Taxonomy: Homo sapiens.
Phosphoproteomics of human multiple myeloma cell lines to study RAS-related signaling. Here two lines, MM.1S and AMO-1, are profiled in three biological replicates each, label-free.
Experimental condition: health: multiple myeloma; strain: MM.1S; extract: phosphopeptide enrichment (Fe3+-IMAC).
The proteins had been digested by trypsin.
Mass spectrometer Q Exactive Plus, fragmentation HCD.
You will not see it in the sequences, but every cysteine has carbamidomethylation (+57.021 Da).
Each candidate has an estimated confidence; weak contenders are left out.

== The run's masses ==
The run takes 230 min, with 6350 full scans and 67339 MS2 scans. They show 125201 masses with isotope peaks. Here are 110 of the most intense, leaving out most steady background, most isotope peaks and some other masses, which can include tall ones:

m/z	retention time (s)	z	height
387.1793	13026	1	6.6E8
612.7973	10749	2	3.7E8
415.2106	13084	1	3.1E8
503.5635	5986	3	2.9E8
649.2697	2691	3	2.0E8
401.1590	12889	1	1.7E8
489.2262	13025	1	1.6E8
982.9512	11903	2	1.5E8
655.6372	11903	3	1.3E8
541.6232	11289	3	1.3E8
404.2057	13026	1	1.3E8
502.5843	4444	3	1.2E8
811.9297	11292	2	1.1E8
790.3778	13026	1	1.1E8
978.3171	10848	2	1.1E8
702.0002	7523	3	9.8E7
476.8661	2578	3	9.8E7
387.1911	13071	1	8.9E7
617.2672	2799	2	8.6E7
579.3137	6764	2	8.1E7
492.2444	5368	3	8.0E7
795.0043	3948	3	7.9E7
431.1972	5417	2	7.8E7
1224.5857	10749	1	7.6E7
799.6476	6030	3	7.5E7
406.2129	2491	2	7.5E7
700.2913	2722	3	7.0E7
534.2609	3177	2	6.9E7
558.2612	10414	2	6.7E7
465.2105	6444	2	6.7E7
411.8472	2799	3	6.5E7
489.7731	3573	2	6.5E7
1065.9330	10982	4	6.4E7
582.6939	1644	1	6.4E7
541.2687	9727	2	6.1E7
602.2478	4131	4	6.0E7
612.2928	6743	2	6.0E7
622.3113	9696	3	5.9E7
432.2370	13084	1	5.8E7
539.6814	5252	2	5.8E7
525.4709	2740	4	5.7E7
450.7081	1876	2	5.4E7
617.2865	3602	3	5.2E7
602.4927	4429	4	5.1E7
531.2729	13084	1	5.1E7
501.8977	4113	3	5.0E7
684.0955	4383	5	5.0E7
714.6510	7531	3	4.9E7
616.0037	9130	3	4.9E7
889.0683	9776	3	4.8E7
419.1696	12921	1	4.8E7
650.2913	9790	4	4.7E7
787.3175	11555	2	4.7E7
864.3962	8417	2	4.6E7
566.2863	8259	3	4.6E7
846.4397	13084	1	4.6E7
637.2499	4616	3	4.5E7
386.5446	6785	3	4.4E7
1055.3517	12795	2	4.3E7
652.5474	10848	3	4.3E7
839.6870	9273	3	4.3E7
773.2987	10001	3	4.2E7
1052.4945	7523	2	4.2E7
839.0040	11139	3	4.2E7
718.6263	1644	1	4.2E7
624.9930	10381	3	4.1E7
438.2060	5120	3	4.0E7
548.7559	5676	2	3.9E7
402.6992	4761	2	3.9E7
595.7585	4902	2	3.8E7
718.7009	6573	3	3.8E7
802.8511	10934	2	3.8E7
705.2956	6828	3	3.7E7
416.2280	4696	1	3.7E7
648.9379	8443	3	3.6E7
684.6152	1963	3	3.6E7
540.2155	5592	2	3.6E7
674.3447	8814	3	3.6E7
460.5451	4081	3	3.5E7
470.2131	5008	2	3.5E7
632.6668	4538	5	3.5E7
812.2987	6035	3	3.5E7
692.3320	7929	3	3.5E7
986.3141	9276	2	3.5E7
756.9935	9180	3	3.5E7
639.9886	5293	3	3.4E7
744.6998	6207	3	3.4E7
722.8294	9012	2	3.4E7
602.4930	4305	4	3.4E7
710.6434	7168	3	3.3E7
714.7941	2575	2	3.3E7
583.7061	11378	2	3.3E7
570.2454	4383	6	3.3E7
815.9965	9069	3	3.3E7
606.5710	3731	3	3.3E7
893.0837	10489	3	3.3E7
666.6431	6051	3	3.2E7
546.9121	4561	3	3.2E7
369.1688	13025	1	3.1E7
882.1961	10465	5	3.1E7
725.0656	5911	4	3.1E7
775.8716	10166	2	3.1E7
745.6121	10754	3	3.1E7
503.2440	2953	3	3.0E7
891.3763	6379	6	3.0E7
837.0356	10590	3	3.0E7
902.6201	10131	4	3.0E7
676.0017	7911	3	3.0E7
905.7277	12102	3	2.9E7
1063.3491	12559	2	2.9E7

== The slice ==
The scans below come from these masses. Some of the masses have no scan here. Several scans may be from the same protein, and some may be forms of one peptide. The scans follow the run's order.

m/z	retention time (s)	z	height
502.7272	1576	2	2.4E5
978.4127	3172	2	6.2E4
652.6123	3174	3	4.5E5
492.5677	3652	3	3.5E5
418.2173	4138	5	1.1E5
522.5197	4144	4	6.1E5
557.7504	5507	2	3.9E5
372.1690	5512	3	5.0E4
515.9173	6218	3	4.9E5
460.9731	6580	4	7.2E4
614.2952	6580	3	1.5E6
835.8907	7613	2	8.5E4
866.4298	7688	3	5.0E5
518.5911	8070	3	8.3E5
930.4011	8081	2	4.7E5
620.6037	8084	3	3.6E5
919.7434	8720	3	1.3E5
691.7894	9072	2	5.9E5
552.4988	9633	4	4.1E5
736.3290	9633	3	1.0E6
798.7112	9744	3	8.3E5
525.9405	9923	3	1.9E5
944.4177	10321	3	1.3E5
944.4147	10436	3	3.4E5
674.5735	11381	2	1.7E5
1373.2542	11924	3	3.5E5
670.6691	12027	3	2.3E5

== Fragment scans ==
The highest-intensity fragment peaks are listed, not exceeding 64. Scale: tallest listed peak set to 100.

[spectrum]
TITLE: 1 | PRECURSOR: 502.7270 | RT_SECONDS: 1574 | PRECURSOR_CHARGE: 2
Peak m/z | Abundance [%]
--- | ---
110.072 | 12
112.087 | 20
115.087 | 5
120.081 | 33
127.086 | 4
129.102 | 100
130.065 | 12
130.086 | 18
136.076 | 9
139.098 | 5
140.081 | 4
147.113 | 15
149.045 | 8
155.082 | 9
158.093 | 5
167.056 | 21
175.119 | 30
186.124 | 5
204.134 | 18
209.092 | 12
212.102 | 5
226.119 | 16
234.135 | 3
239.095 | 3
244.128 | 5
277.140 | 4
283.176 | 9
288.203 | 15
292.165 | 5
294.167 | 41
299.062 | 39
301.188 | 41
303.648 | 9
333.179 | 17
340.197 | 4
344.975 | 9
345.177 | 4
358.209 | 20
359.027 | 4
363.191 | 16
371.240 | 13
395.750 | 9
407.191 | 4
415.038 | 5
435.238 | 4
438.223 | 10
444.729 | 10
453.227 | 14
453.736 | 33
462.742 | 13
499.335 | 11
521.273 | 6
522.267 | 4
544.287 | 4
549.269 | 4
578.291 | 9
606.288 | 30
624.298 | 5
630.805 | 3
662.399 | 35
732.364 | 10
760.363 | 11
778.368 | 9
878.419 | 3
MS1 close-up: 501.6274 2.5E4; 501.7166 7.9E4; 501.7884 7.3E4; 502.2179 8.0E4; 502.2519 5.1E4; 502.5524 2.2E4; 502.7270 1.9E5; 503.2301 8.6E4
What it could be: {"RHS(+79.97)WGPGK": "very high, 99%"}
Protein: A-kinase anchor protein 13 (AKAP13, Q12802)
Identified fragments:
147.113 y1
204.134 y2
301.188 y3
358.209 y4
544.287 y5
294.167 b2
129.102 y1-H2O
130.086 y1-NH3
186.124 y2-H2O
283.176 y3-H2O
340.197 y4-H2O
277.140 b2-NH3
363.191 b3-H3PO4
549.269 b4-H3PO4
606.288 b5-H3PO4
303.648 b5-H3PO4^2+
760.363 b7-H3PO4
453.736 prec-H3PO4^2+
212.102 internal-GPG
110.072 imm. H
112.087 imm. R-NH3

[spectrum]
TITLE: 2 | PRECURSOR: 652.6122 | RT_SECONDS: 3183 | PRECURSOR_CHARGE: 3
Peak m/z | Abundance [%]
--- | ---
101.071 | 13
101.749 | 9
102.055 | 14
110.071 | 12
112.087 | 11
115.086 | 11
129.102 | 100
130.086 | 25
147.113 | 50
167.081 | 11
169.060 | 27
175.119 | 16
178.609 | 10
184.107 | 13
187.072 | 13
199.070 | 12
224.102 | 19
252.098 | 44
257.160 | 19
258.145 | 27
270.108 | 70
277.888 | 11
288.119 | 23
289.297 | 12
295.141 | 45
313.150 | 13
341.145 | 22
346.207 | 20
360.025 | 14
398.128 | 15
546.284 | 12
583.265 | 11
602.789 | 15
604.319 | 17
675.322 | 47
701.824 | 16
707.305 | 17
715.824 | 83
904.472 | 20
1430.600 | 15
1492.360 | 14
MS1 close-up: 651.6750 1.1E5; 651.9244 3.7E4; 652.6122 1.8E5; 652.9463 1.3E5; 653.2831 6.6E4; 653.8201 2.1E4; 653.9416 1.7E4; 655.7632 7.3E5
What it could be: {"EGTAPS(+79.97)ENGETKAEEAQK": "high, 90%"}
Protein: High mobility group nucleosome-binding domain-containing protein 3 (HMGN3, Q15651)
Identified fragments:
147.113 y1
346.207 y3
675.322 y6
904.472 y8
602.789 y11^2+
187.072 b2
288.119 b3
129.102 y1-H2O
130.086 y1-NH3
257.160 y2-H2O
258.145 y2-NH3
701.824 y13-H3PO4^2+
169.060 b2-H2O
270.108 b3-H2O
341.145 b4-H2O
102.055 a1
101.071 imm. Q

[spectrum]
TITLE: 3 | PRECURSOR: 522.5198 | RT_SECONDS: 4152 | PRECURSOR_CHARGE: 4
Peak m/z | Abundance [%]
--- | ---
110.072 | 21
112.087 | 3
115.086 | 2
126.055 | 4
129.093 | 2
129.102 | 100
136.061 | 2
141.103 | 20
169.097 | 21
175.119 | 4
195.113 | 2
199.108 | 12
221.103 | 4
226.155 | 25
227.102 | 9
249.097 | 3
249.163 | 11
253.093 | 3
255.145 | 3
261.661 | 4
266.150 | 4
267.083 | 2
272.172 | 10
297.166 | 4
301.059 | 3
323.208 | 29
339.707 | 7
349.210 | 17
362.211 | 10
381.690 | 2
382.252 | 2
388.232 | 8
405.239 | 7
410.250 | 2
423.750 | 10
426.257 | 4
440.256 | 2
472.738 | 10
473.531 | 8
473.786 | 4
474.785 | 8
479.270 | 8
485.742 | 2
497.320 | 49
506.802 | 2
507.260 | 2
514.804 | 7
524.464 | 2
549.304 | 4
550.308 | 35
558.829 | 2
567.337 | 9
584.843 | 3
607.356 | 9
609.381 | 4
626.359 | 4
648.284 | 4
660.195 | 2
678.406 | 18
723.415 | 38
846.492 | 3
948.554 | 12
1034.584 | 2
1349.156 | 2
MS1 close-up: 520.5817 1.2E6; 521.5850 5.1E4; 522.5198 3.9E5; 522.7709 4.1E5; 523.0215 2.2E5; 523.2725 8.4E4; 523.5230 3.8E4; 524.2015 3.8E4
What it could be: {"S(+79.97)ARLS(+79.97)AKPAPPKPEPKPR": "very high, 99%"}
Protein: High mobility group nucleosome-binding domain-containing protein 3 (HMGN3, Q15651)
Identified fragments:
175.119 y1
272.172 y2
497.320 y4
249.163 y4^2+
626.359 y5
723.415 y6
362.211 y6^2+
426.257 y7^2+
948.554 y8
474.785 y8^2+
349.210 y9^3+
558.829 y10^2+
607.356 y11^2+
405.239 y11^3+
255.145 y2-NH3
514.804 y9-NH3^2+
297.166 b3-H3PO4
410.250 b4-H3PO4
648.284 b6-H3PO4
472.738 b9-H3PO4^2+
266.150 internal-PAP
323.208 internal-PPK
549.304 internal-PPKPE
112.087 imm. R-NH3

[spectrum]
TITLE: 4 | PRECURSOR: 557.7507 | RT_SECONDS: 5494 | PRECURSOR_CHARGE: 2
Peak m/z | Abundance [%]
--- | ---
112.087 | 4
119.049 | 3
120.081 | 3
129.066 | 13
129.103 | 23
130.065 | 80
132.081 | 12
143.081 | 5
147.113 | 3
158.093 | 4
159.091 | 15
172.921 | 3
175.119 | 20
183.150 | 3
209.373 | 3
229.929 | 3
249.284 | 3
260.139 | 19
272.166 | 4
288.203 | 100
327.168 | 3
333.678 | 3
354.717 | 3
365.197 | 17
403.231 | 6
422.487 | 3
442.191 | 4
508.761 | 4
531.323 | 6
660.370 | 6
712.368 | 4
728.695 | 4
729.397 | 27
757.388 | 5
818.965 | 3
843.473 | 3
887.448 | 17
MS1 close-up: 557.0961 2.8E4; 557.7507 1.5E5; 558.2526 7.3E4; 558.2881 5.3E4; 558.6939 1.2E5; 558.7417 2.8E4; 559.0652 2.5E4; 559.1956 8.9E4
What it could be: {"TWS(+79.97)EKDLR": "very high, 98%"}
Protein: Isoform 4 of CUGBP Elav-like family member 1 (CELF1, Q92879-4) (or a close relative)
Identified fragments:
175.119 y1
288.203 y2
403.231 y3
531.323 y4
660.370 y5
158.093 y1-NH3
729.397 y6-H3PO4
365.197 y6-H3PO4^2+
260.139 a2
508.761 prec-H3PO4^2+
112.087 imm. R-NH3
159.091 imm. W

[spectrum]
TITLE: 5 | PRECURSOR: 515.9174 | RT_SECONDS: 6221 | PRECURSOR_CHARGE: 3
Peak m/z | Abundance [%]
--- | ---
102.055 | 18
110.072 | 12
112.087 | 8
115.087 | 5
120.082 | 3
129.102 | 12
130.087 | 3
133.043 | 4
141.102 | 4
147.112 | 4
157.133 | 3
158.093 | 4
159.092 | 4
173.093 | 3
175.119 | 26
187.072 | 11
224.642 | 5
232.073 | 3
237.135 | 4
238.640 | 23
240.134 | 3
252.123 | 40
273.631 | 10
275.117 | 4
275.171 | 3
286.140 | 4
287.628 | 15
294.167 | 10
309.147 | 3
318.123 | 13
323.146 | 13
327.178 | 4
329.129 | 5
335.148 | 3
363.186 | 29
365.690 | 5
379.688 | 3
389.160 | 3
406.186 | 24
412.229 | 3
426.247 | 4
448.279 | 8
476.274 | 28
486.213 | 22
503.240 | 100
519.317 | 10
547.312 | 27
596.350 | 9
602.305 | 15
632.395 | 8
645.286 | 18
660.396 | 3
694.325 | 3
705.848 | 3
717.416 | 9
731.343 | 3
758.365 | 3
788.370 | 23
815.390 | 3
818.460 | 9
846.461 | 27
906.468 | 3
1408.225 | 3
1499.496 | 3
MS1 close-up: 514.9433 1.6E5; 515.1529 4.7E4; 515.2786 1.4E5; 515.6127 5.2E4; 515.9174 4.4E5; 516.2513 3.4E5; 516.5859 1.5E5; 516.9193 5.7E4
What it could be: {"RHS(+79.97)IAIGEVPACR": "very high, 99%"}
Protein: DEP domain-containing protein 1B (DEPDC1B, Q8WUY9)
Identified fragments:
175.119 y1
335.148 y2
406.186 y3
503.240 y4
252.123 y4^2+
602.305 y5
731.343 y6
788.370 y7
294.167 b2
287.628 b4^2+
645.286 b5
323.146 b5^2+
758.365 b6
379.688 b6^2+
815.390 b7
158.093 y1-NH3
318.123 y2-NH3
389.160 y3-NH3
486.213 y4-NH3
363.186 b3-H3PO4
476.274 b4-H3PO4
238.640 b4-H3PO4^2+
547.312 b5-H3PO4
660.396 b6-H3PO4
717.416 b7-H3PO4
846.461 b8-H3PO4
187.072 internal-GE
232.073 internal-AC
286.140 internal-GEV
329.129 internal-PAC
102.055 imm. E
110.072 imm. H
112.087 imm. R-NH3
133.043 imm. C(cam)

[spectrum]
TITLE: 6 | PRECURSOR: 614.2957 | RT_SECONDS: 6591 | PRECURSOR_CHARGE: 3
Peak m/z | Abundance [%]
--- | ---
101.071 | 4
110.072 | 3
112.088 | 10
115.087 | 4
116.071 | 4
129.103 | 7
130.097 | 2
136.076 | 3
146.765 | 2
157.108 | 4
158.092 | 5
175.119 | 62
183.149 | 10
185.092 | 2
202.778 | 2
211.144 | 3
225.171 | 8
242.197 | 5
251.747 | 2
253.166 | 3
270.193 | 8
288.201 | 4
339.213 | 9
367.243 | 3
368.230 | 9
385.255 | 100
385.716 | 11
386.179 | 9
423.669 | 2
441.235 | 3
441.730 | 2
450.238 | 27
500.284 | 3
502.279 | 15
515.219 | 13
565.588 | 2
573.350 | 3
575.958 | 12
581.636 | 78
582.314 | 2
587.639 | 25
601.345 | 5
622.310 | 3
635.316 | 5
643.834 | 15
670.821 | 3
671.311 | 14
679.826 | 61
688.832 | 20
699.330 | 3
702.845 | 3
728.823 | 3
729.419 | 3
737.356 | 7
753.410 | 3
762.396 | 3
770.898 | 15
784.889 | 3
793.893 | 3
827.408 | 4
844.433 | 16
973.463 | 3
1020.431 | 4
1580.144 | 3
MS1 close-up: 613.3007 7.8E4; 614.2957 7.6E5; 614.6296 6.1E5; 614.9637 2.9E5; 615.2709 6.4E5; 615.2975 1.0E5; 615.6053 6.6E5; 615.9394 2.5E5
What it could be: {"RIS(+79.97)YVQDENRDPIR": "very high, 99%"}
Protein: Inner centromere protein (INCENP, Q9NQS7)
Identified fragments:
175.119 y1
288.201 y2
385.255 y3
500.284 y4
385.716 y6^2+
450.238 y7^2+
702.845 y11^2+
270.193 b2
699.330 b5
157.108 y1-H2O
158.092 y1-NH3
367.243 y3-H2O
368.230 y3-NH3
441.235 y7-H2O^2+
441.730 y7-NH3^2+
737.356 y12-H3PO4^2+
793.893 y13-H3PO4^2+
253.166 b2-NH3
339.213 b3-H3PO4
502.279 b4-H3PO4
601.345 b5-H3PO4
844.433 b7-H3PO4
973.463 b8-H3PO4
622.310 b10-H3PO4^2+
679.826 b11-H3PO4^2+
784.889 b13-H3PO4^2+
242.197 a2
581.636 prec-H3PO4^3+
183.149 internal-PI-CO
211.144 internal-PI
386.179 internal-NRD
515.219 internal-DENR
101.071 imm. Q
112.088 imm. R-NH3
136.076 imm. Y

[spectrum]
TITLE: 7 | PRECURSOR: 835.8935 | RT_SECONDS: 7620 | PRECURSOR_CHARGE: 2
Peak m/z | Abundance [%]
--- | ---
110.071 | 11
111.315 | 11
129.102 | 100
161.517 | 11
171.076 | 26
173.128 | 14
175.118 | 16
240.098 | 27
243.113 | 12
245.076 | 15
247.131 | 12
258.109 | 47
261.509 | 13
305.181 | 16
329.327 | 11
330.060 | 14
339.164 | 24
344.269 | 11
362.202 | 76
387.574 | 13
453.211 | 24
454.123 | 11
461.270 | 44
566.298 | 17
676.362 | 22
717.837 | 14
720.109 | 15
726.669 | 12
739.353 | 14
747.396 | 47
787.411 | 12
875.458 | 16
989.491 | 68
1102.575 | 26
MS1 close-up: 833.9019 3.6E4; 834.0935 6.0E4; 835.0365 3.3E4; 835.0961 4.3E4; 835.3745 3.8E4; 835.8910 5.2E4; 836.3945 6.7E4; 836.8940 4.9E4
What it could be: {"ST(+79.97)SVNLNQASGAVGSAK": "low, 40%", "S(+79.97)TSVNLNQASGAVGSAK": "very low, 35%", "STS(+79.97)VNLNQASGAVGSAK": "very low, 25%"}
The site of the modification is ambiguous.
Protein: HEAT repeat-containing protein 5B (HEATR5B, Q9P2D3)
Identified fragments under the best match:
305.181 y3
362.202 y4
461.270 y5
676.362 y8
747.396 y9
875.458 y10
989.491 y11
1102.575 y12
129.102 y1-H2O
171.076 b2-H3PO4
258.109 b3-H3PO4

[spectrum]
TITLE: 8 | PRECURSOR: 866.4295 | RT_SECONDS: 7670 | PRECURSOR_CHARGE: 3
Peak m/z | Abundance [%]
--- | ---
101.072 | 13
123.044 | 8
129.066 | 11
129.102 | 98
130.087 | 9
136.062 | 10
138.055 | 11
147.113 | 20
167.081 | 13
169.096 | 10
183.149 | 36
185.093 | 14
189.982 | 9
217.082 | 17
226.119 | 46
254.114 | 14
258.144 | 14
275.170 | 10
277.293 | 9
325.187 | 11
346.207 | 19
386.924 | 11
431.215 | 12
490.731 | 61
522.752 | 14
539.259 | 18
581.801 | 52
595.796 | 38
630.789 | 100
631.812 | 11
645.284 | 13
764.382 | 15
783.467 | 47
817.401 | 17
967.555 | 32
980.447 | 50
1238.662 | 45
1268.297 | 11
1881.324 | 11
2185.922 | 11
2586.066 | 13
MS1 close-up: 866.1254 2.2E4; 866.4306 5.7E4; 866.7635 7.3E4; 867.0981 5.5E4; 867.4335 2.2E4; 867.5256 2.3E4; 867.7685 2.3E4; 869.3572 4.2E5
What it could be: {"TDSQSVRHS(+79.97)PIAPSSPSPQVLAQK": "low, 55%", "TDS(+79.97)QSVRHSPIAPSSPSPQVLAQK": "very low, 20%", "TDSQS(+79.97)VRHSPIAPSSPSPQVLAQK": "very low, 10%", "other": "very low, 15%"}
The site of the modification is ambiguous.
Protein: Inner centromere protein (INCENP, Q9NQS7)
Identified fragments under the best match:
147.113 y1
275.170 y2
346.207 y3
783.467 y7
967.555 y9
1238.662 y12
217.082 b2
129.102 y1-H2O
130.087 y1-NH3
258.144 y2-NH3
980.447 b9-H3PO4
490.731 b9-H3PO4^2+
539.259 b10-H3PO4^2+
595.796 b11-H3PO4^2+
325.187 internal-PQV
101.072 imm. Q

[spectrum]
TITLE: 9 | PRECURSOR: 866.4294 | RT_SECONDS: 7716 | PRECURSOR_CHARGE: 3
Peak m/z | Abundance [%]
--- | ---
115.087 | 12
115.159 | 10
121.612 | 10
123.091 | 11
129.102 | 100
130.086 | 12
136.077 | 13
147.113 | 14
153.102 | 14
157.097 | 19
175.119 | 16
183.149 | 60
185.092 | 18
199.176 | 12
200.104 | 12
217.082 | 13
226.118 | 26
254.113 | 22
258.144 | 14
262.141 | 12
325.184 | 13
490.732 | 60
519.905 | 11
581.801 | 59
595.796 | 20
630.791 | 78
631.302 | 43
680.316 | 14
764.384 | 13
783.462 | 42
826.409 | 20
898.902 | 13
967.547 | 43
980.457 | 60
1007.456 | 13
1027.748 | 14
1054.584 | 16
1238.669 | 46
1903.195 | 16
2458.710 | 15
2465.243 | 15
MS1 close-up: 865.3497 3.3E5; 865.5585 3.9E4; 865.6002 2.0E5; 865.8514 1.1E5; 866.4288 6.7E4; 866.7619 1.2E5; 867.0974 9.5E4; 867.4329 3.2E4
What it could be: {"TDSQSVRHS(+79.97)PIAPSSPSPQVLAQK": "low, 55%", "TDS(+79.97)QSVRHSPIAPSSPSPQVLAQK": "very low, 20%", "TDSQS(+79.97)VRHSPIAPSSPSPQVLAQK": "very low, 10%", "other": "very low, 15%"}
The site of the modification is ambiguous.
Protein: Inner centromere protein (INCENP, Q9NQS7)
Identified fragments under the best match:
147.113 y1
783.462 y7
967.547 y9
1054.584 y10
1238.669 y12
217.082 b2
680.316 b12^2+
129.102 y1-H2O
130.086 y1-NH3
258.144 y2-NH3
980.457 b9-H3PO4
490.732 b9-H3PO4^2+
595.796 b11-H3PO4^2+
898.902 b17-H2O^2+
325.184 internal-PQV

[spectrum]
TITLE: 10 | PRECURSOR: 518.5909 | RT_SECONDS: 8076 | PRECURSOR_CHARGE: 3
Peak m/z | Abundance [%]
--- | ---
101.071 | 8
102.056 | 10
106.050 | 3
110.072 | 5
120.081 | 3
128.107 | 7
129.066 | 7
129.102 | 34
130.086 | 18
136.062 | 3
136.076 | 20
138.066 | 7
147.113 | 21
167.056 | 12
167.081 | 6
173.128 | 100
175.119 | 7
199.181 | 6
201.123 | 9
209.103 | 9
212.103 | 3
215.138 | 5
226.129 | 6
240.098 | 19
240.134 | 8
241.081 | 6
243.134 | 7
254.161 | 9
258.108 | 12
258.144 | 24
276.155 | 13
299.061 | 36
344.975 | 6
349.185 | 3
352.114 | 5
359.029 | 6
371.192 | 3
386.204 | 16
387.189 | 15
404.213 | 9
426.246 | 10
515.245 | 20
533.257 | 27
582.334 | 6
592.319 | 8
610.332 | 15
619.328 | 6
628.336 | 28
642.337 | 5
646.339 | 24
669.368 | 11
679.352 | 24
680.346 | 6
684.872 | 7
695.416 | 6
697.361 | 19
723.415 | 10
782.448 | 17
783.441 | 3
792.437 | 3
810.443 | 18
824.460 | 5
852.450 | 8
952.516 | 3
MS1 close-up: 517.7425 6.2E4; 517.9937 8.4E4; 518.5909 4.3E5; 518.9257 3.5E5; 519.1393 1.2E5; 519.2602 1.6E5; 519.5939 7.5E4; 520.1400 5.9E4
What it could be: {"SLS(+79.97)RPSSLIEQEK": "moderate, 65%", "SLSRPS(+79.97)SLIEQEK": "very low, 30%"}
The site of the modification is ambiguous.
Protein: A-kinase anchor protein 13 (AKAP13, Q12802)
Identified fragments under the best match:
147.113 y1
276.155 y2
404.213 y3
533.257 y4
646.339 y5
201.123 b2
129.102 y1-H2O
130.086 y1-NH3
258.144 y2-H2O
386.204 y3-H2O
387.189 y3-NH3
515.245 y4-H2O
628.336 y5-H2O
684.872 y12-H3PO4^2+
426.246 b4-H3PO4
610.332 b6-H3PO4
697.361 b7-H3PO4
349.185 b7-H3PO4^2+
810.443 b8-H3PO4
173.128 a2
215.138 internal-IE-CO
240.098 internal-EQ-H2O
243.134 internal-IE
254.161 internal-RP
258.108 internal-EQ
371.192 internal-IEQ
101.071 imm. Q
102.056 imm. E

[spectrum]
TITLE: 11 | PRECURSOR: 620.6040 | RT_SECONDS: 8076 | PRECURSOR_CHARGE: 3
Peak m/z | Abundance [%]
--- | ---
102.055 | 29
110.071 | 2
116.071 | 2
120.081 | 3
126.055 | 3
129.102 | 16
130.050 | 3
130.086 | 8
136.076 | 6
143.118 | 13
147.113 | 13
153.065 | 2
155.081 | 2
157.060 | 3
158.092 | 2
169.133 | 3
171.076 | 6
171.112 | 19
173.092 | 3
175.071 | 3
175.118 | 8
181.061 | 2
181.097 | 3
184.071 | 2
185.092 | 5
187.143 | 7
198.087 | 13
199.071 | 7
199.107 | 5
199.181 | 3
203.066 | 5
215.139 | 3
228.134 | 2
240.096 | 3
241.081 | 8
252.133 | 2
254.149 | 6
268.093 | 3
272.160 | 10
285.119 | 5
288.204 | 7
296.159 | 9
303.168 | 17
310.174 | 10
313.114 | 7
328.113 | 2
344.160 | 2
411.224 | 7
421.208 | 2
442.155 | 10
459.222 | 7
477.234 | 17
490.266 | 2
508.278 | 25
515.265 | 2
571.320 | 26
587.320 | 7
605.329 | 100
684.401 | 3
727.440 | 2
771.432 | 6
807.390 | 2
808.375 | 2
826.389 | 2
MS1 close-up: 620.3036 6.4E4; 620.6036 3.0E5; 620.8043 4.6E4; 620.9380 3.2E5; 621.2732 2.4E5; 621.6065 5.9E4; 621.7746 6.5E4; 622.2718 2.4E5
What it could be: {"VATLNS(+79.97)EEESDPPTYK": "high, 85%", "VATLNSEEES(+79.97)DPPTYK": "very low, 10%"}
The site of the modification is ambiguous.
Protein: Vigilin (HDLBP, Q00341)
Identified fragments under the best match:
147.113 y1
310.174 y2
411.224 y3
508.278 y4
605.329 y5
303.168 y5^2+
807.390 y7
171.112 b2
272.160 b3
129.102 y1-H2O
130.086 y1-NH3
490.266 y4-H2O
587.320 y5-H2O
254.149 b3-H2O
826.389 b8-H3PO4
143.118 a2
155.081 internal-AT-H2O
173.092 internal-AT
175.071 internal-SD-CO
181.097 internal-PT-H2O
187.143 internal-TL-CO
199.107 internal-PT
203.066 internal-SD
215.139 internal-TL
228.134 internal-LN
296.159 internal-PPT
459.222 internal-PPTY
102.055 imm. E
136.076 imm. Y

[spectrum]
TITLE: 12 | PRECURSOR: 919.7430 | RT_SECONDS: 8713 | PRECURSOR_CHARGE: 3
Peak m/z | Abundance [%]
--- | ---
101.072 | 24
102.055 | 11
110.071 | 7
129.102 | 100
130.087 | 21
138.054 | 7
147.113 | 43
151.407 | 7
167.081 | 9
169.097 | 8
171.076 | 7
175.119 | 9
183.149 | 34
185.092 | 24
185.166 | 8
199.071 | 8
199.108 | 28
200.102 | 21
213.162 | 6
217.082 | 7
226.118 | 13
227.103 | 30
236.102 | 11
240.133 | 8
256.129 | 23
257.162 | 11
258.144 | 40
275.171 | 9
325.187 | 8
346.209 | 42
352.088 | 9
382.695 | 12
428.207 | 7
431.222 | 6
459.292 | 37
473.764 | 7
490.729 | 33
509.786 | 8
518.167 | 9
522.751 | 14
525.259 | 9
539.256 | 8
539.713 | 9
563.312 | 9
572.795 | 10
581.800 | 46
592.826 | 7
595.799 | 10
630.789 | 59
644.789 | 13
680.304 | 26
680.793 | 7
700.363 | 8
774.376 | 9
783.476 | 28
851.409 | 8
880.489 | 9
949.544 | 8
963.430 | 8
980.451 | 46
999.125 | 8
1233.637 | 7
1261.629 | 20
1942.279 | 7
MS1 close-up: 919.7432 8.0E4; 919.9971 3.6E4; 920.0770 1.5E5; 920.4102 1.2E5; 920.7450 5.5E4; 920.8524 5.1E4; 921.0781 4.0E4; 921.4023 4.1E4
What it could be: {"TDSQSVRHS(+79.97)PIAPSS(+79.97)PS(+79.97)PQVLAQK": "very low, 35%", "TDSQSVRHS(+79.97)PIAPS(+79.97)SPS(+79.97)PQVLAQK": "very low, 30%", "TDSQSVRHS(+79.97)PIAPS(+79.97)S(+79.97)PSPQVLAQK": "very low, 20%", "other": "very low, 15%"}
The site of the modification is ambiguous.
Protein: Inner centromere protein (INCENP, Q9NQS7)
Identified fragments under the best match:
147.113 y1
275.171 y2
346.209 y3
459.292 y4
783.476 y7
217.082 b2
774.376 b7
644.789 b11^2+
680.304 b12^2+
129.102 y1-H2O
130.087 y1-NH3
257.162 y2-H2O
258.144 y2-NH3
949.544 y9-H3PO4
199.071 b2-H2O
980.451 b9-H3PO4
490.729 b9-H3PO4^2+
539.256 b10-H3PO4^2+
595.799 b11-H3PO4^2+
1261.629 b12-H3PO4
256.129 internal-APS
325.187 internal-PQV
352.088 internal-PSS(+79.97)
101.072 imm. Q
110.071 imm. H

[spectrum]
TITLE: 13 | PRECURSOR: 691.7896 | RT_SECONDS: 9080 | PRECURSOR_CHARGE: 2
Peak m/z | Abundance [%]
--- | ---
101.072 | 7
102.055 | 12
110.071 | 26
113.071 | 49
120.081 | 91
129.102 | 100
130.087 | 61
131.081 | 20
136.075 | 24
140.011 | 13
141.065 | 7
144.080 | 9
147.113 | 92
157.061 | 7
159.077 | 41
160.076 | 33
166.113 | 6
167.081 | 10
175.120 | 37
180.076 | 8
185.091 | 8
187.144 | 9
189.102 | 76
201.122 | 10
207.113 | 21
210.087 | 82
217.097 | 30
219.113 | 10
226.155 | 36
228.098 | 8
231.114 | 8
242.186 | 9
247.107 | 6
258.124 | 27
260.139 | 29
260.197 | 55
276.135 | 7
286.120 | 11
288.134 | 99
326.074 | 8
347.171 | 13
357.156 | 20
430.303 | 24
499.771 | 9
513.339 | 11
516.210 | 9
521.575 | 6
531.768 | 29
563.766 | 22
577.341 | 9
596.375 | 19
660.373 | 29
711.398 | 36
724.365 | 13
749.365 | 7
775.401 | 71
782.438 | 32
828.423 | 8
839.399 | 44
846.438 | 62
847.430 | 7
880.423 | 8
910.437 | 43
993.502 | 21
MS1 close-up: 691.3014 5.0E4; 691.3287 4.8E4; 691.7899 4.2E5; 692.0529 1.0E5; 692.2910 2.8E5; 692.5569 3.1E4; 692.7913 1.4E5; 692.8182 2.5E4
What it could be: {"ASS(+79.97)FADM(+15.99)M(+15.99)GILK": "high, 95%"}
Protein: Mitochondrial fission regulator 1-like (MTFR1L, Q9H019)
Identified fragments:
147.113 y1
260.197 y2
430.303 y4
577.341 y5
839.399 y7
910.437 y8
159.077 b2
326.074 b3
129.102 y1-H2O
130.087 y1-NH3
242.186 y2-H2O
513.339 y5-CH4SO
660.373 y6-CH4SO
775.401 y7-CH4SO
846.438 y8-CH4SO
993.502 y9-CH4SO
563.766 y10-H3PO4^2+
141.065 b2-H2O
228.098 b3-H3PO4
131.081 a2
120.081 imm. F

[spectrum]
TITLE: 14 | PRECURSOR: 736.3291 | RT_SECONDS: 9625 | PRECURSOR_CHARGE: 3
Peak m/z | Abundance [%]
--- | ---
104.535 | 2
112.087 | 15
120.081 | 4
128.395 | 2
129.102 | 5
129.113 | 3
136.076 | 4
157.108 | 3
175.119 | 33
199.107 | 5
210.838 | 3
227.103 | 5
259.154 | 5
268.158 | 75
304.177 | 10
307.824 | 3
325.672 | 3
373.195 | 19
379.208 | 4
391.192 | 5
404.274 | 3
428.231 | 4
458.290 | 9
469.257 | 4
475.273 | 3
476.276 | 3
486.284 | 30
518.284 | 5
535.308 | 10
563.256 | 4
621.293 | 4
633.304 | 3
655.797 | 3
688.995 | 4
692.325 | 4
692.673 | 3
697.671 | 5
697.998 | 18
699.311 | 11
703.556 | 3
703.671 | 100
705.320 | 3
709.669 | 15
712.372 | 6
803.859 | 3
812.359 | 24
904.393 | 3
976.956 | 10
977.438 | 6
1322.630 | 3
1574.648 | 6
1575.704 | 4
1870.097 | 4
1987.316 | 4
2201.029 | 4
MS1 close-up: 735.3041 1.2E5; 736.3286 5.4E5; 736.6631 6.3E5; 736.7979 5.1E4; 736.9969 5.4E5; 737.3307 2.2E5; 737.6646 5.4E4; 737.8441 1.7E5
What it could be: {"RFS(+79.97)IPESGQGGTEMDGFRR": "very high, 99%"}
Protein: Receptor-interacting serine/threonine-protein kinase 3 (RIPK3, Q9Y572)
Identified fragments:
175.119 y1
535.308 y4
268.158 y4^2+
325.672 y5^2+
391.192 y6^2+
563.256 y10^2+
655.797 y12^2+
699.311 y13^2+
812.359 y15^2+
304.177 b2
157.108 y1-H2O
518.284 y4-NH3
633.304 y5-NH3
976.956 y18-H3PO4^2+
373.195 b3-H3PO4
486.284 b4-H3PO4
712.372 b6-H3PO4
129.113 a1
703.671 prec-H3PO4^3+
199.107 internal-PE-CO
227.103 internal-PE
112.087 imm. R-NH3
120.081 imm. F

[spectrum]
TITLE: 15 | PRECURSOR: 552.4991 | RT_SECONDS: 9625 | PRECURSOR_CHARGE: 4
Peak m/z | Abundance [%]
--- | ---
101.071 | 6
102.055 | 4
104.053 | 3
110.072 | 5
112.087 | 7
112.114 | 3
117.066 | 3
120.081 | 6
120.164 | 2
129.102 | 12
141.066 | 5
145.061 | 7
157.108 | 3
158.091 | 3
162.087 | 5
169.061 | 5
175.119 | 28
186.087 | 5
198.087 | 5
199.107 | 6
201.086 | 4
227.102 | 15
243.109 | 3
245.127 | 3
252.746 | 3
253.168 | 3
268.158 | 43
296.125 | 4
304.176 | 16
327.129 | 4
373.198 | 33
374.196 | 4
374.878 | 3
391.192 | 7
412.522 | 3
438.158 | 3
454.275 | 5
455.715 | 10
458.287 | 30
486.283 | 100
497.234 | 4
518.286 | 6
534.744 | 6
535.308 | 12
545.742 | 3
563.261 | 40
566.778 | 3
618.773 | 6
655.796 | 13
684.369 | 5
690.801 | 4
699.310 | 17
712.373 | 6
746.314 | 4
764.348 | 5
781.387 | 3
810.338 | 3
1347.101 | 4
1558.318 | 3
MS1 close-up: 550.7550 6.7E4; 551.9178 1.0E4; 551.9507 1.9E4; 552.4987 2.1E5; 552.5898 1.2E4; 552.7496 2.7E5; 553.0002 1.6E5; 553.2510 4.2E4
Same neutral mass as scan 14, at another charge and at about the same time. Recurring here: that scan's b2, y1, y4, y4^2+, y6^2+, y10^2+, y12^2+ and y13^2+.
What it could be: {"RFS(+79.97)IPESGQGGTEMDGFRR": "very high, 99%"}
Protein: Receptor-interacting serine/threonine-protein kinase 3 (RIPK3, Q9Y572)
Identified fragments:
175.119 y1
535.308 y4
268.158 y4^2+
781.387 y6
391.192 y6^2+
455.715 y7^2+
534.744 y9^2+
563.261 y10^2+
655.796 y12^2+
699.310 y13^2+
304.176 b2
157.108 y1-H2O
158.091 y1-NH3
518.286 y4-NH3
764.348 y6-NH3
497.234 y8-H2O^2+
618.773 y11-NH3^2+
690.801 y13-NH3^2+
373.198 b3-H3PO4
486.283 b4-H3PO4
712.373 b6-H3PO4
117.066 internal-SG-CO
145.061 internal-SG
186.087 internal-GQ
199.107 internal-PE-CO
227.102 internal-PE
243.109 internal-GQG
101.071 imm. Q
102.055 imm. E
104.053 imm. M
112.087 imm. R-NH3
120.081 imm. F

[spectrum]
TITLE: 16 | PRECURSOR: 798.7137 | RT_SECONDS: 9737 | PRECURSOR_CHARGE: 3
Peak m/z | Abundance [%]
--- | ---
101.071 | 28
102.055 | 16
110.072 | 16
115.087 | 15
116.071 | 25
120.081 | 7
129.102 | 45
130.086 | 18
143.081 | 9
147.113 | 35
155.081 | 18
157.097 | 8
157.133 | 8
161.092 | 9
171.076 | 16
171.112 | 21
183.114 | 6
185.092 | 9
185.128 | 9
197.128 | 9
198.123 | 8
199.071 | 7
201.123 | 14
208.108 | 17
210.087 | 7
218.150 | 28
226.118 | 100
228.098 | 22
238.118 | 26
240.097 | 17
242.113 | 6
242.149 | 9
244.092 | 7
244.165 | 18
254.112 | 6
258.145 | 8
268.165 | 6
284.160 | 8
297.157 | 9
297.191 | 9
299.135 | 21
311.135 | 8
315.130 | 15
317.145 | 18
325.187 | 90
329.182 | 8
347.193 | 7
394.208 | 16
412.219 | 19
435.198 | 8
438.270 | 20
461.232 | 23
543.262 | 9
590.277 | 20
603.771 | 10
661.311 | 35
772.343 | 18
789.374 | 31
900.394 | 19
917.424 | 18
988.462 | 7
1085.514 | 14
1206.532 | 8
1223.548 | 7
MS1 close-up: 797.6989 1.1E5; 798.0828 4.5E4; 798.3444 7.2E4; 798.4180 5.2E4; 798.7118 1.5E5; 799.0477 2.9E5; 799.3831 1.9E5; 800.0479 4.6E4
What it could be: {"LGSTAPQVLSTSS(+79.97)PAQQAENEAK": "low, 45%", "LGSTAPQVLS(+79.97)TSSPAQQAENEAK": "very low, 20%", "LGSTAPQVLSTS(+79.97)SPAQQAENEAK": "very low, 15%", "LGSTAPQVLST(+79.97)SSPAQQAENEAK": "very low, 10%"}
The site of the modification is ambiguous.
Protein: NSFL1 cofactor p47 (NSFL1C, Q9UNZ2)
Identified fragments under the best match:
147.113 y1
218.150 y2
347.193 y3
461.232 y4
590.277 y5
661.311 y6
789.374 y7
917.424 y8
988.462 y9
1085.514 y10
543.262 y10^2+
171.112 b2
258.145 b3
129.102 y1-H2O
130.086 y1-NH3
201.123 y2-NH3
329.182 y3-H2O
772.343 y7-NH3
900.394 y8-NH3
412.219 b5-H2O
297.157 internal-APQ
315.130 internal-AEN
317.145 internal-GSTA
325.187 internal-PQV
438.270 internal-PQVL
101.071 imm. Q
102.055 imm. E

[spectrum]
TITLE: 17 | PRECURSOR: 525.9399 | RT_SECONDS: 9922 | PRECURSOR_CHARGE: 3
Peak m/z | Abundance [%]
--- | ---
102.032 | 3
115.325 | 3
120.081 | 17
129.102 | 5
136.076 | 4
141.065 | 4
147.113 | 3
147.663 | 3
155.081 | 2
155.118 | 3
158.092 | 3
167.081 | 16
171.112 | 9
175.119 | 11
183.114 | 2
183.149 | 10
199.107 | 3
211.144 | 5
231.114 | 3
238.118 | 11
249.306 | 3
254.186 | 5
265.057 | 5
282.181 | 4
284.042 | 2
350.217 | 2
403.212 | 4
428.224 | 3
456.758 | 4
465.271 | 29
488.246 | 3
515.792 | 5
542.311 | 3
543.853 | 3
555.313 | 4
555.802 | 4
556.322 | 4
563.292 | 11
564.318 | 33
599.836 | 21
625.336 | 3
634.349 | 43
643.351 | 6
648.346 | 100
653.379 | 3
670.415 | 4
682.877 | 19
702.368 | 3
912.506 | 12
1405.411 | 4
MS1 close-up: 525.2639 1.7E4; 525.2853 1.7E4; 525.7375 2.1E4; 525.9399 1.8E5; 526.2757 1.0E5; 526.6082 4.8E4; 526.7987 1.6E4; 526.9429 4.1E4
What it could be: {"LPS(+79.97)APTPLRPGFSR": "very high, 99%"}
Protein: Caskin-2 (CASKIN2, Q8WXE0)
Identified fragments:
175.119 y1
563.292 y5
465.271 y8^2+
515.792 y9^2+
564.318 y10^2+
599.836 y11^2+
488.246 y13^3+
211.144 b2
158.092 y1-NH3
702.368 y6-NH3
912.506 y8-NH3
456.758 y8-NH3^2+
555.313 y10-H2O^2+
555.802 y10-NH3^2+
634.349 y12-H3PO4^2+
682.877 y13-H3PO4^2+
183.149 a2
155.081 internal-PG
171.112 internal-PT-CO
199.107 internal-PT
265.057 internal-PS(+79.97)
120.081 imm. F

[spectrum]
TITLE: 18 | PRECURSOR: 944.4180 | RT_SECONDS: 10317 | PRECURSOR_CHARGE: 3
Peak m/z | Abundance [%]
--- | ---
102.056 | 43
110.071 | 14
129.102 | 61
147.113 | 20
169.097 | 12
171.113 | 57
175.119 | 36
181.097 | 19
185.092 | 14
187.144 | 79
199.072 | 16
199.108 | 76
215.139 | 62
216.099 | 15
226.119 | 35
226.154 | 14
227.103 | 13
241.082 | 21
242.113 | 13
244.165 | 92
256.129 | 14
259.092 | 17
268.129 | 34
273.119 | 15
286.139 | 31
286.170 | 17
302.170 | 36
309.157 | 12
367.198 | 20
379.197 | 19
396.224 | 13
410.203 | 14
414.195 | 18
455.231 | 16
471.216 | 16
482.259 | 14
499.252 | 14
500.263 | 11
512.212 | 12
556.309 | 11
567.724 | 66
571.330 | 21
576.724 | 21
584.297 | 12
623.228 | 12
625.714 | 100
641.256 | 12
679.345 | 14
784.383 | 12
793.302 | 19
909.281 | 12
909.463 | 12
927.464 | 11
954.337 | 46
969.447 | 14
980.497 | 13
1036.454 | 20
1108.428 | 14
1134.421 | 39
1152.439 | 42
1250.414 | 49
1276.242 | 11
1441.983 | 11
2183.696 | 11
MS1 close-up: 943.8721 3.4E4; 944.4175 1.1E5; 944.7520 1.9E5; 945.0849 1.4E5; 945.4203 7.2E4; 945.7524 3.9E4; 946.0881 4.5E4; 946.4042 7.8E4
What it could be: {"TLSPTPASATAPTSQGIPTS(+79.97)DEEST(+79.97)PK": "low, 55%", "TLSPTPASATAPTSQGIPTS(+79.97)DEES(+79.97)TPK": "very low, 25%", "other": "very low, 20%"}
The site of the modification is ambiguous.
Protein: Inner centromere protein (INCENP, Q9NQS7), if the peptide is right
Identified fragments under the best match:
147.113 y1
244.165 y2
512.212 y4
641.256 y5
1250.414 y10
625.714 y10^2+
215.139 b2
302.170 b3
500.263 b5
927.464 b10
129.102 y1-H2O
226.154 y2-H2O
954.337 y8-H3PO4
1152.439 y10-H3PO4
576.724 y10-H3PO4^2+
482.259 b5-H2O
909.463 b10-H2O
980.497 b11-H2O
187.144 a2
256.129 internal-PAS
268.129 internal-SPT-H2O
273.119 internal-SQG
286.139 internal-SPT
367.198 internal-PTPA
396.224 internal-QGIP
414.195 internal-PTSQ
471.216 internal-PTSQG
499.252 internal-PASATA
102.056 imm. E

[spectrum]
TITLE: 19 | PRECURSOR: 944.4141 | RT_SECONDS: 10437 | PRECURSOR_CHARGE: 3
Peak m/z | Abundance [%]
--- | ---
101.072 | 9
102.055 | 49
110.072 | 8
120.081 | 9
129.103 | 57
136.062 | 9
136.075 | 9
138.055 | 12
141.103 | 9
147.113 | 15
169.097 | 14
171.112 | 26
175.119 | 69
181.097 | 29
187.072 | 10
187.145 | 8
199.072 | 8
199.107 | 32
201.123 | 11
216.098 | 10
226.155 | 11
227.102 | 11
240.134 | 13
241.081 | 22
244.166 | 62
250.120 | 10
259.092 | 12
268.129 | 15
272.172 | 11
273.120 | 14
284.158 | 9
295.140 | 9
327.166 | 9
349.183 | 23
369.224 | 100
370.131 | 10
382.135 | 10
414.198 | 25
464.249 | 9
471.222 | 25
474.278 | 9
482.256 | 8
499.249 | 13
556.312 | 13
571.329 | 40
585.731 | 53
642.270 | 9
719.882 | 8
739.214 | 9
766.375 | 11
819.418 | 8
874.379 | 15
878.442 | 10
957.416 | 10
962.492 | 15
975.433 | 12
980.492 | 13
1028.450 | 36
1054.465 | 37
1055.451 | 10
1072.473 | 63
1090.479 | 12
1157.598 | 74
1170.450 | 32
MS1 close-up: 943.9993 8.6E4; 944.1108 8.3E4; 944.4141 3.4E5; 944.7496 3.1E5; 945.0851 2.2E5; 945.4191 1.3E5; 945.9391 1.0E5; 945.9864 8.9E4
What it could be: {"TLS(+79.97)PTPASATAPTSQGIPTSDEEST(+79.97)PK": "very low, 30%", "TLS(+79.97)PTPASATAPTSQGIPTSDEES(+79.97)TPK": "very low, 20%", "T(+79.97)LSPTPASATAPTSQGIPTSDEEST(+79.97)PK": "very low, 10%", "T(+79.97)LSPTPASATAPTSQGIPTSDEES(+79.97)TPK": "very low, 5%", "other": "very low, 35%"}
The site of the modification is ambiguous.
Protein: Inner centromere protein (INCENP, Q9NQS7), if the peptide is right
Identified fragments under the best match:
147.113 y1
244.166 y2
1170.450 y10
585.731 y10^2+
642.270 y11^2+
382.135 b3
129.103 y1-H2O
226.155 y2-H2O
874.379 y8-H3PO4
975.433 y9-H3PO4
1072.473 y10-H3PO4
284.158 b3-H3PO4
482.256 b5-H3PO4
980.492 b11-H3PO4
187.145 a2
273.120 internal-SQG
327.166 internal-PASA
414.198 internal-PTSQ
471.222 internal-PTSQG
499.249 internal-PASATA
101.072 imm. Q
102.055 imm. E

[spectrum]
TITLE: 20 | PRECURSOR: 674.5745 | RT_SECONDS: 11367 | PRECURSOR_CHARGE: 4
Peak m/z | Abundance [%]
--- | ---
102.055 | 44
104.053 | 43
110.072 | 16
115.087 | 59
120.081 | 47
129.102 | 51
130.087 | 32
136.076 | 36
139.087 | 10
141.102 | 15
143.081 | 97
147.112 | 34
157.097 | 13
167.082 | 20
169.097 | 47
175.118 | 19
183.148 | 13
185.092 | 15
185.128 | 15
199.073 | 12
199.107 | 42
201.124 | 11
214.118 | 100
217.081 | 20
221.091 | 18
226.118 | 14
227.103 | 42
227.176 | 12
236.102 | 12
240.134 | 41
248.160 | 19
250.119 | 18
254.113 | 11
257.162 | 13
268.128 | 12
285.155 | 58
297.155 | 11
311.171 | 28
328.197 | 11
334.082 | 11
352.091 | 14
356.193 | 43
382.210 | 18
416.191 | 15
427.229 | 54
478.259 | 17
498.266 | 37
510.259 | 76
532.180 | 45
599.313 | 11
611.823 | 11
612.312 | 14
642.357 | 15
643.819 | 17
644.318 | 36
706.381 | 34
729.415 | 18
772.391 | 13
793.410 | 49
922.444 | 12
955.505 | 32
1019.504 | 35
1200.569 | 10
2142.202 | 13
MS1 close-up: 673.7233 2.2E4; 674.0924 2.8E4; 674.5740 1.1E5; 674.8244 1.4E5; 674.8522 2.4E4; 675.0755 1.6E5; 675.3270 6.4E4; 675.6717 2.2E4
What it could be: {"AAAAAAAATMALAAPSS(+79.97)PTPESPTM(+15.99)LTK": "moderate, 65%", "AAAAAAAATMALAAPSSPT(+79.97)PESPTM(+15.99)LTK": "very low, 20%", "other": "very low, 15%"}
The site of the modification is ambiguous.
Protein: Inner centromere protein (INCENP, Q9NQS7)
Identified fragments under the best match:
147.112 y1
248.160 y2
706.381 y6
793.410 y7
922.444 y8
1019.504 y9
510.259 y9^2+
143.081 b2
214.118 b3
285.155 b4
356.193 b5
427.229 b6
498.266 b7
129.102 y1-H2O
130.087 y1-NH3
729.415 y7-CH4SO
955.505 y9-CH4SO
478.259 y9-CH4SO^2+
1200.569 y11-NH3
643.819 y12-H3PO4^2+
115.087 a2
257.162 a4
328.197 a5
141.102 internal-AP-CO
157.097 internal-PS-CO
167.082 internal-PS-H2O
169.097 internal-AP
185.092 internal-PS
185.128 internal-AL
199.073 internal-ES-H2O
199.107 internal-PT
217.081 internal-ES
227.103 internal-PE
240.134 internal-AAP
334.082 internal-PSS(+79.97)-H2O
352.091 internal-PSS(+79.97)
102.055 imm. E
104.053 imm. M

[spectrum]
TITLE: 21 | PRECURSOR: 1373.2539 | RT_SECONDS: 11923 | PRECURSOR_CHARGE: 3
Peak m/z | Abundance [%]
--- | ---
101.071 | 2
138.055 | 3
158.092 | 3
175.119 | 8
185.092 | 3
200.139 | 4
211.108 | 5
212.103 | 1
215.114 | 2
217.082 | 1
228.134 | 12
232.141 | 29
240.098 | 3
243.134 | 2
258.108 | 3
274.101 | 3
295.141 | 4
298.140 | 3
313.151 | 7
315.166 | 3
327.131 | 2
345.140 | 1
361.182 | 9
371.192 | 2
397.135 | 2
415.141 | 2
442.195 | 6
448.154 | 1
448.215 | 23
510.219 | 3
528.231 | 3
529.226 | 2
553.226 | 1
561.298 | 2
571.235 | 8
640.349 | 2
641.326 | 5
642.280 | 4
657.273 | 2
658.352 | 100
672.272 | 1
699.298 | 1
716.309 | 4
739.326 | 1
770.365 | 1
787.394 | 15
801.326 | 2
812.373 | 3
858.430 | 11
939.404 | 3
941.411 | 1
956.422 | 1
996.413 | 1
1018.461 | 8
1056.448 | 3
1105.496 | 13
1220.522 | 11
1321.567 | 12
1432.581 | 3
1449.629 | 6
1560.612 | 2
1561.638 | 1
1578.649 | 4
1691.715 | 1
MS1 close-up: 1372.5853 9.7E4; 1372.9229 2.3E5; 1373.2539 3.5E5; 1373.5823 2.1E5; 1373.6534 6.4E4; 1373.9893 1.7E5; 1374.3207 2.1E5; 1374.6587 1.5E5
What it could be: {"NLSPSQEEAGLEDGVSGEIS(+79.97)DTELEQTDSCAEPLSEGR isolated at M+2": "very low, 35%", "NLSPSQEEAGLEDGVS(+79.97)GEISDTELEQTDSCAEPLSEGR isolated at M+2": "very low, 35%", "NLSPSQEEAGLEDGVSGEISDT(+79.97)ELEQTDSCAEPLSEGR isolated at M+2": "very low, 20%"}
The site of the modification is ambiguous.
Protein: Poly(A)-specific ribonuclease PARN (PARN, O95453)
Identified fragments under the best match:
175.119 y1
232.141 y2
361.182 y3
448.215 y4
561.298 y5
658.352 y6
787.394 y7
858.430 y8
1018.461 y9
1105.496 y10
1220.522 y11
1321.567 y12
1449.629 y13
228.134 b2
315.166 b3
956.422 b9
158.092 y1-NH3
215.114 y2-NH3
641.326 y6-NH3
770.365 y7-NH3
716.309 y13-H2O^2+
1561.638 y14-NH3
211.108 b2-NH3
298.140 b3-NH3
739.326 b7-NH3
939.404 b9-NH3
200.139 a2
185.092 internal-SP
217.082 internal-DT
240.098 internal-QE-H2O
243.134 internal-LE
258.108 internal-QE
274.101 internal-SGE
295.141 internal-PSQ-H2O
313.151 internal-PSQ
327.131 internal-SQE-H2O
345.140 internal-SQE
371.192 internal-LEQ
442.195 internal-PSQE
571.235 internal-PSQEE
101.071 imm. Q

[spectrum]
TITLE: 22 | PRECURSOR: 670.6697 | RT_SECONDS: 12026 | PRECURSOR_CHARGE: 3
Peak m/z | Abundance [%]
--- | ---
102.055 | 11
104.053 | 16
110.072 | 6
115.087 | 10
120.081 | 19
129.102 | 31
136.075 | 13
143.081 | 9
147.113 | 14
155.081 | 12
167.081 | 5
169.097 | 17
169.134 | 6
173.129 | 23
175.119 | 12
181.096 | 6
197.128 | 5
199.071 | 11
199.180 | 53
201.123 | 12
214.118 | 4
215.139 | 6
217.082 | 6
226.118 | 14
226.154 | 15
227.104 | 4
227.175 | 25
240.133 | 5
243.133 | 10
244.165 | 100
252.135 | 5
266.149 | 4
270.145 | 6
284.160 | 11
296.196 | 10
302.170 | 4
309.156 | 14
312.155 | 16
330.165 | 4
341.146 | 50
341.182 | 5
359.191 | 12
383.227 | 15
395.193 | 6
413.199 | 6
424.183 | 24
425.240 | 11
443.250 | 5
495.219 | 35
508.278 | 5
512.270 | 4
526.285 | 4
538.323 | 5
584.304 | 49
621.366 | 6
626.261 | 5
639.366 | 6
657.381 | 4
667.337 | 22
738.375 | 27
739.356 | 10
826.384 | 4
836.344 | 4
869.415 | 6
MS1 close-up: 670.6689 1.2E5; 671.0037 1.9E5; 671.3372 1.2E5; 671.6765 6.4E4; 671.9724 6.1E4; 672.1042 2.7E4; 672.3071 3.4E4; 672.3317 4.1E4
What it could be: {"ILESITVSSLMAT(+79.97)PQDPK": "high, 95%"}
Protein: Inner centromere protein (INCENP, Q9NQS7)
Identified fragments:
147.113 y1
244.165 y2
359.191 y3
584.304 y5
227.175 b2
443.250 b4
657.381 b6
129.102 y1-H2O
226.154 y2-H2O
341.182 y3-H2O
667.337 y6-H3PO4
738.375 y7-H3PO4
869.415 y8-H3PO4
425.240 b4-H2O
538.323 b5-H2O
639.366 b6-H2O
199.180 a2
173.129 internal-SI-CO
197.128 internal-IT-H2O
199.071 internal-ES-H2O
201.123 internal-SI
215.139 internal-IT
217.082 internal-ES
226.118 internal-PQ
243.133 internal-LE
284.160 internal-SIT-H2O
302.170 internal-SIT
312.155 internal-LES-H2O
330.165 internal-LES
341.146 internal-PQD
102.055 imm. E
104.053 imm. M

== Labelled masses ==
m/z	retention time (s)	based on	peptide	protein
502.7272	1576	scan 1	RHS(+79.97)WGPGK	AKAP13
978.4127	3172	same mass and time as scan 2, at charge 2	EGTAPS(+79.97)ENGETKAEEAQK	HMGN3
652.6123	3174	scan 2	EGTAPS(+79.97)ENGETKAEEAQK	HMGN3
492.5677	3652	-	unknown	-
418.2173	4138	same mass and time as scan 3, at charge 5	S(+79.97)ARLS(+79.97)AKPAPPKPEPKPR	HMGN3
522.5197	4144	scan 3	S(+79.97)ARLS(+79.97)AKPAPPKPEPKPR	HMGN3
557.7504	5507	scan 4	TWS(+79.97)EKDLR	CELF1 (or a close relative)
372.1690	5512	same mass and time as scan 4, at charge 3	TWS(+79.97)EKDLR	CELF1 (or a close relative)
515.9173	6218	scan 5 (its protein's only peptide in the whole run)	RHS(+79.97)IAIGEVPACR	DEPDC1B (rests on one peptide)
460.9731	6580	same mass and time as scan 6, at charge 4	RIS(+79.97)YVQDENRDPIR	INCENP
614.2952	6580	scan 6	RIS(+79.97)YVQDENRDPIR	INCENP
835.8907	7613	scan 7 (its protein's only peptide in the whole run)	ST(+79.97)SVNLNQASGAVGSAK (site uncertain)	HEATR5B (rests on one peptide)
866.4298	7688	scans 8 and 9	TDSQSVRHS(+79.97)PIAPSSPSPQVLAQK (site uncertain)	INCENP
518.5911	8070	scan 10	SLS(+79.97)RPSSLIEQEK (site uncertain)	AKAP13
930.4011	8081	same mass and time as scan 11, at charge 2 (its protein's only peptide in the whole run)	VATLNS(+79.97)EEESDPPTYK (site uncertain)	HDLBP (rests on one peptide)
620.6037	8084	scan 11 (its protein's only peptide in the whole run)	VATLNS(+79.97)EEESDPPTYK (site uncertain)	HDLBP (rests on one peptide)
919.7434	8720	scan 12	TDSQSVRHS(+79.97)PIAPSS(+79.97)PS(+79.97)PQVLAQK (site uncertain)	INCENP
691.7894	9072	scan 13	ASS(+79.97)FADM(+15.99)M(+15.99)GILK	MTFR1L
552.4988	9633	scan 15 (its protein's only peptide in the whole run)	RFS(+79.97)IPESGQGGTEMDGFRR	RIPK3 (rests on one peptide)
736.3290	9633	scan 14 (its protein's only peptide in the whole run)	RFS(+79.97)IPESGQGGTEMDGFRR	RIPK3 (rests on one peptide)
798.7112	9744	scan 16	LGSTAPQVLSTSS(+79.97)PAQQAENEAK (site uncertain)	NSFL1C
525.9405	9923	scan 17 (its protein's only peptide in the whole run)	LPS(+79.97)APTPLRPGFSR	CASKIN2 (rests on one peptide)
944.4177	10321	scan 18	TLSPTPASATAPTSQGIPTS(+79.97)DEEST(+79.97)PK (uncertain)	INCENP, if the peptide is right
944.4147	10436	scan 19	TLS(+79.97)PTPASATAPTSQGIPTSDEEST(+79.97)PK (only a guess)	INCENP, if the peptide is right
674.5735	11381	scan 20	AAAAAAAATMALAAPSS(+79.97)PTPESPTM(+15.99)LTK (site uncertain)	INCENP
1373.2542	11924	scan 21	NLSPSQEEAGLEDGVSGEIS(+79.97)DTELEQTDSCAEPLSEGR isolated at M+2 (site uncertain)	PARN
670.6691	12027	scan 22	ILESITVSSLMAT(+79.97)PQDPK	INCENP

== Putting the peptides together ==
- Scans 1 and 10: 2 peptides of A-kinase anchor protein 13 (AKAP13, Q12802). These scans cover residues 1563-1570 and 2561-2573 of its 2813 residues.
- Scans 2 and 3: 2 peptides of High mobility group nucleosome-binding domain-containing protein 3 (HMGN3, Q15651). These scans cover residues 27-44 and 73-90 of its 99 residues.
- Scans 6, 8, 9, 12, 20 and 22: 4 peptides of Inner centromere protein (INCENP, Q9NQS7). These scans cover residues 70-83, 127-154, 227-244 and 298-321 of its 918 residues. Scans 18 and 19 may belong here too.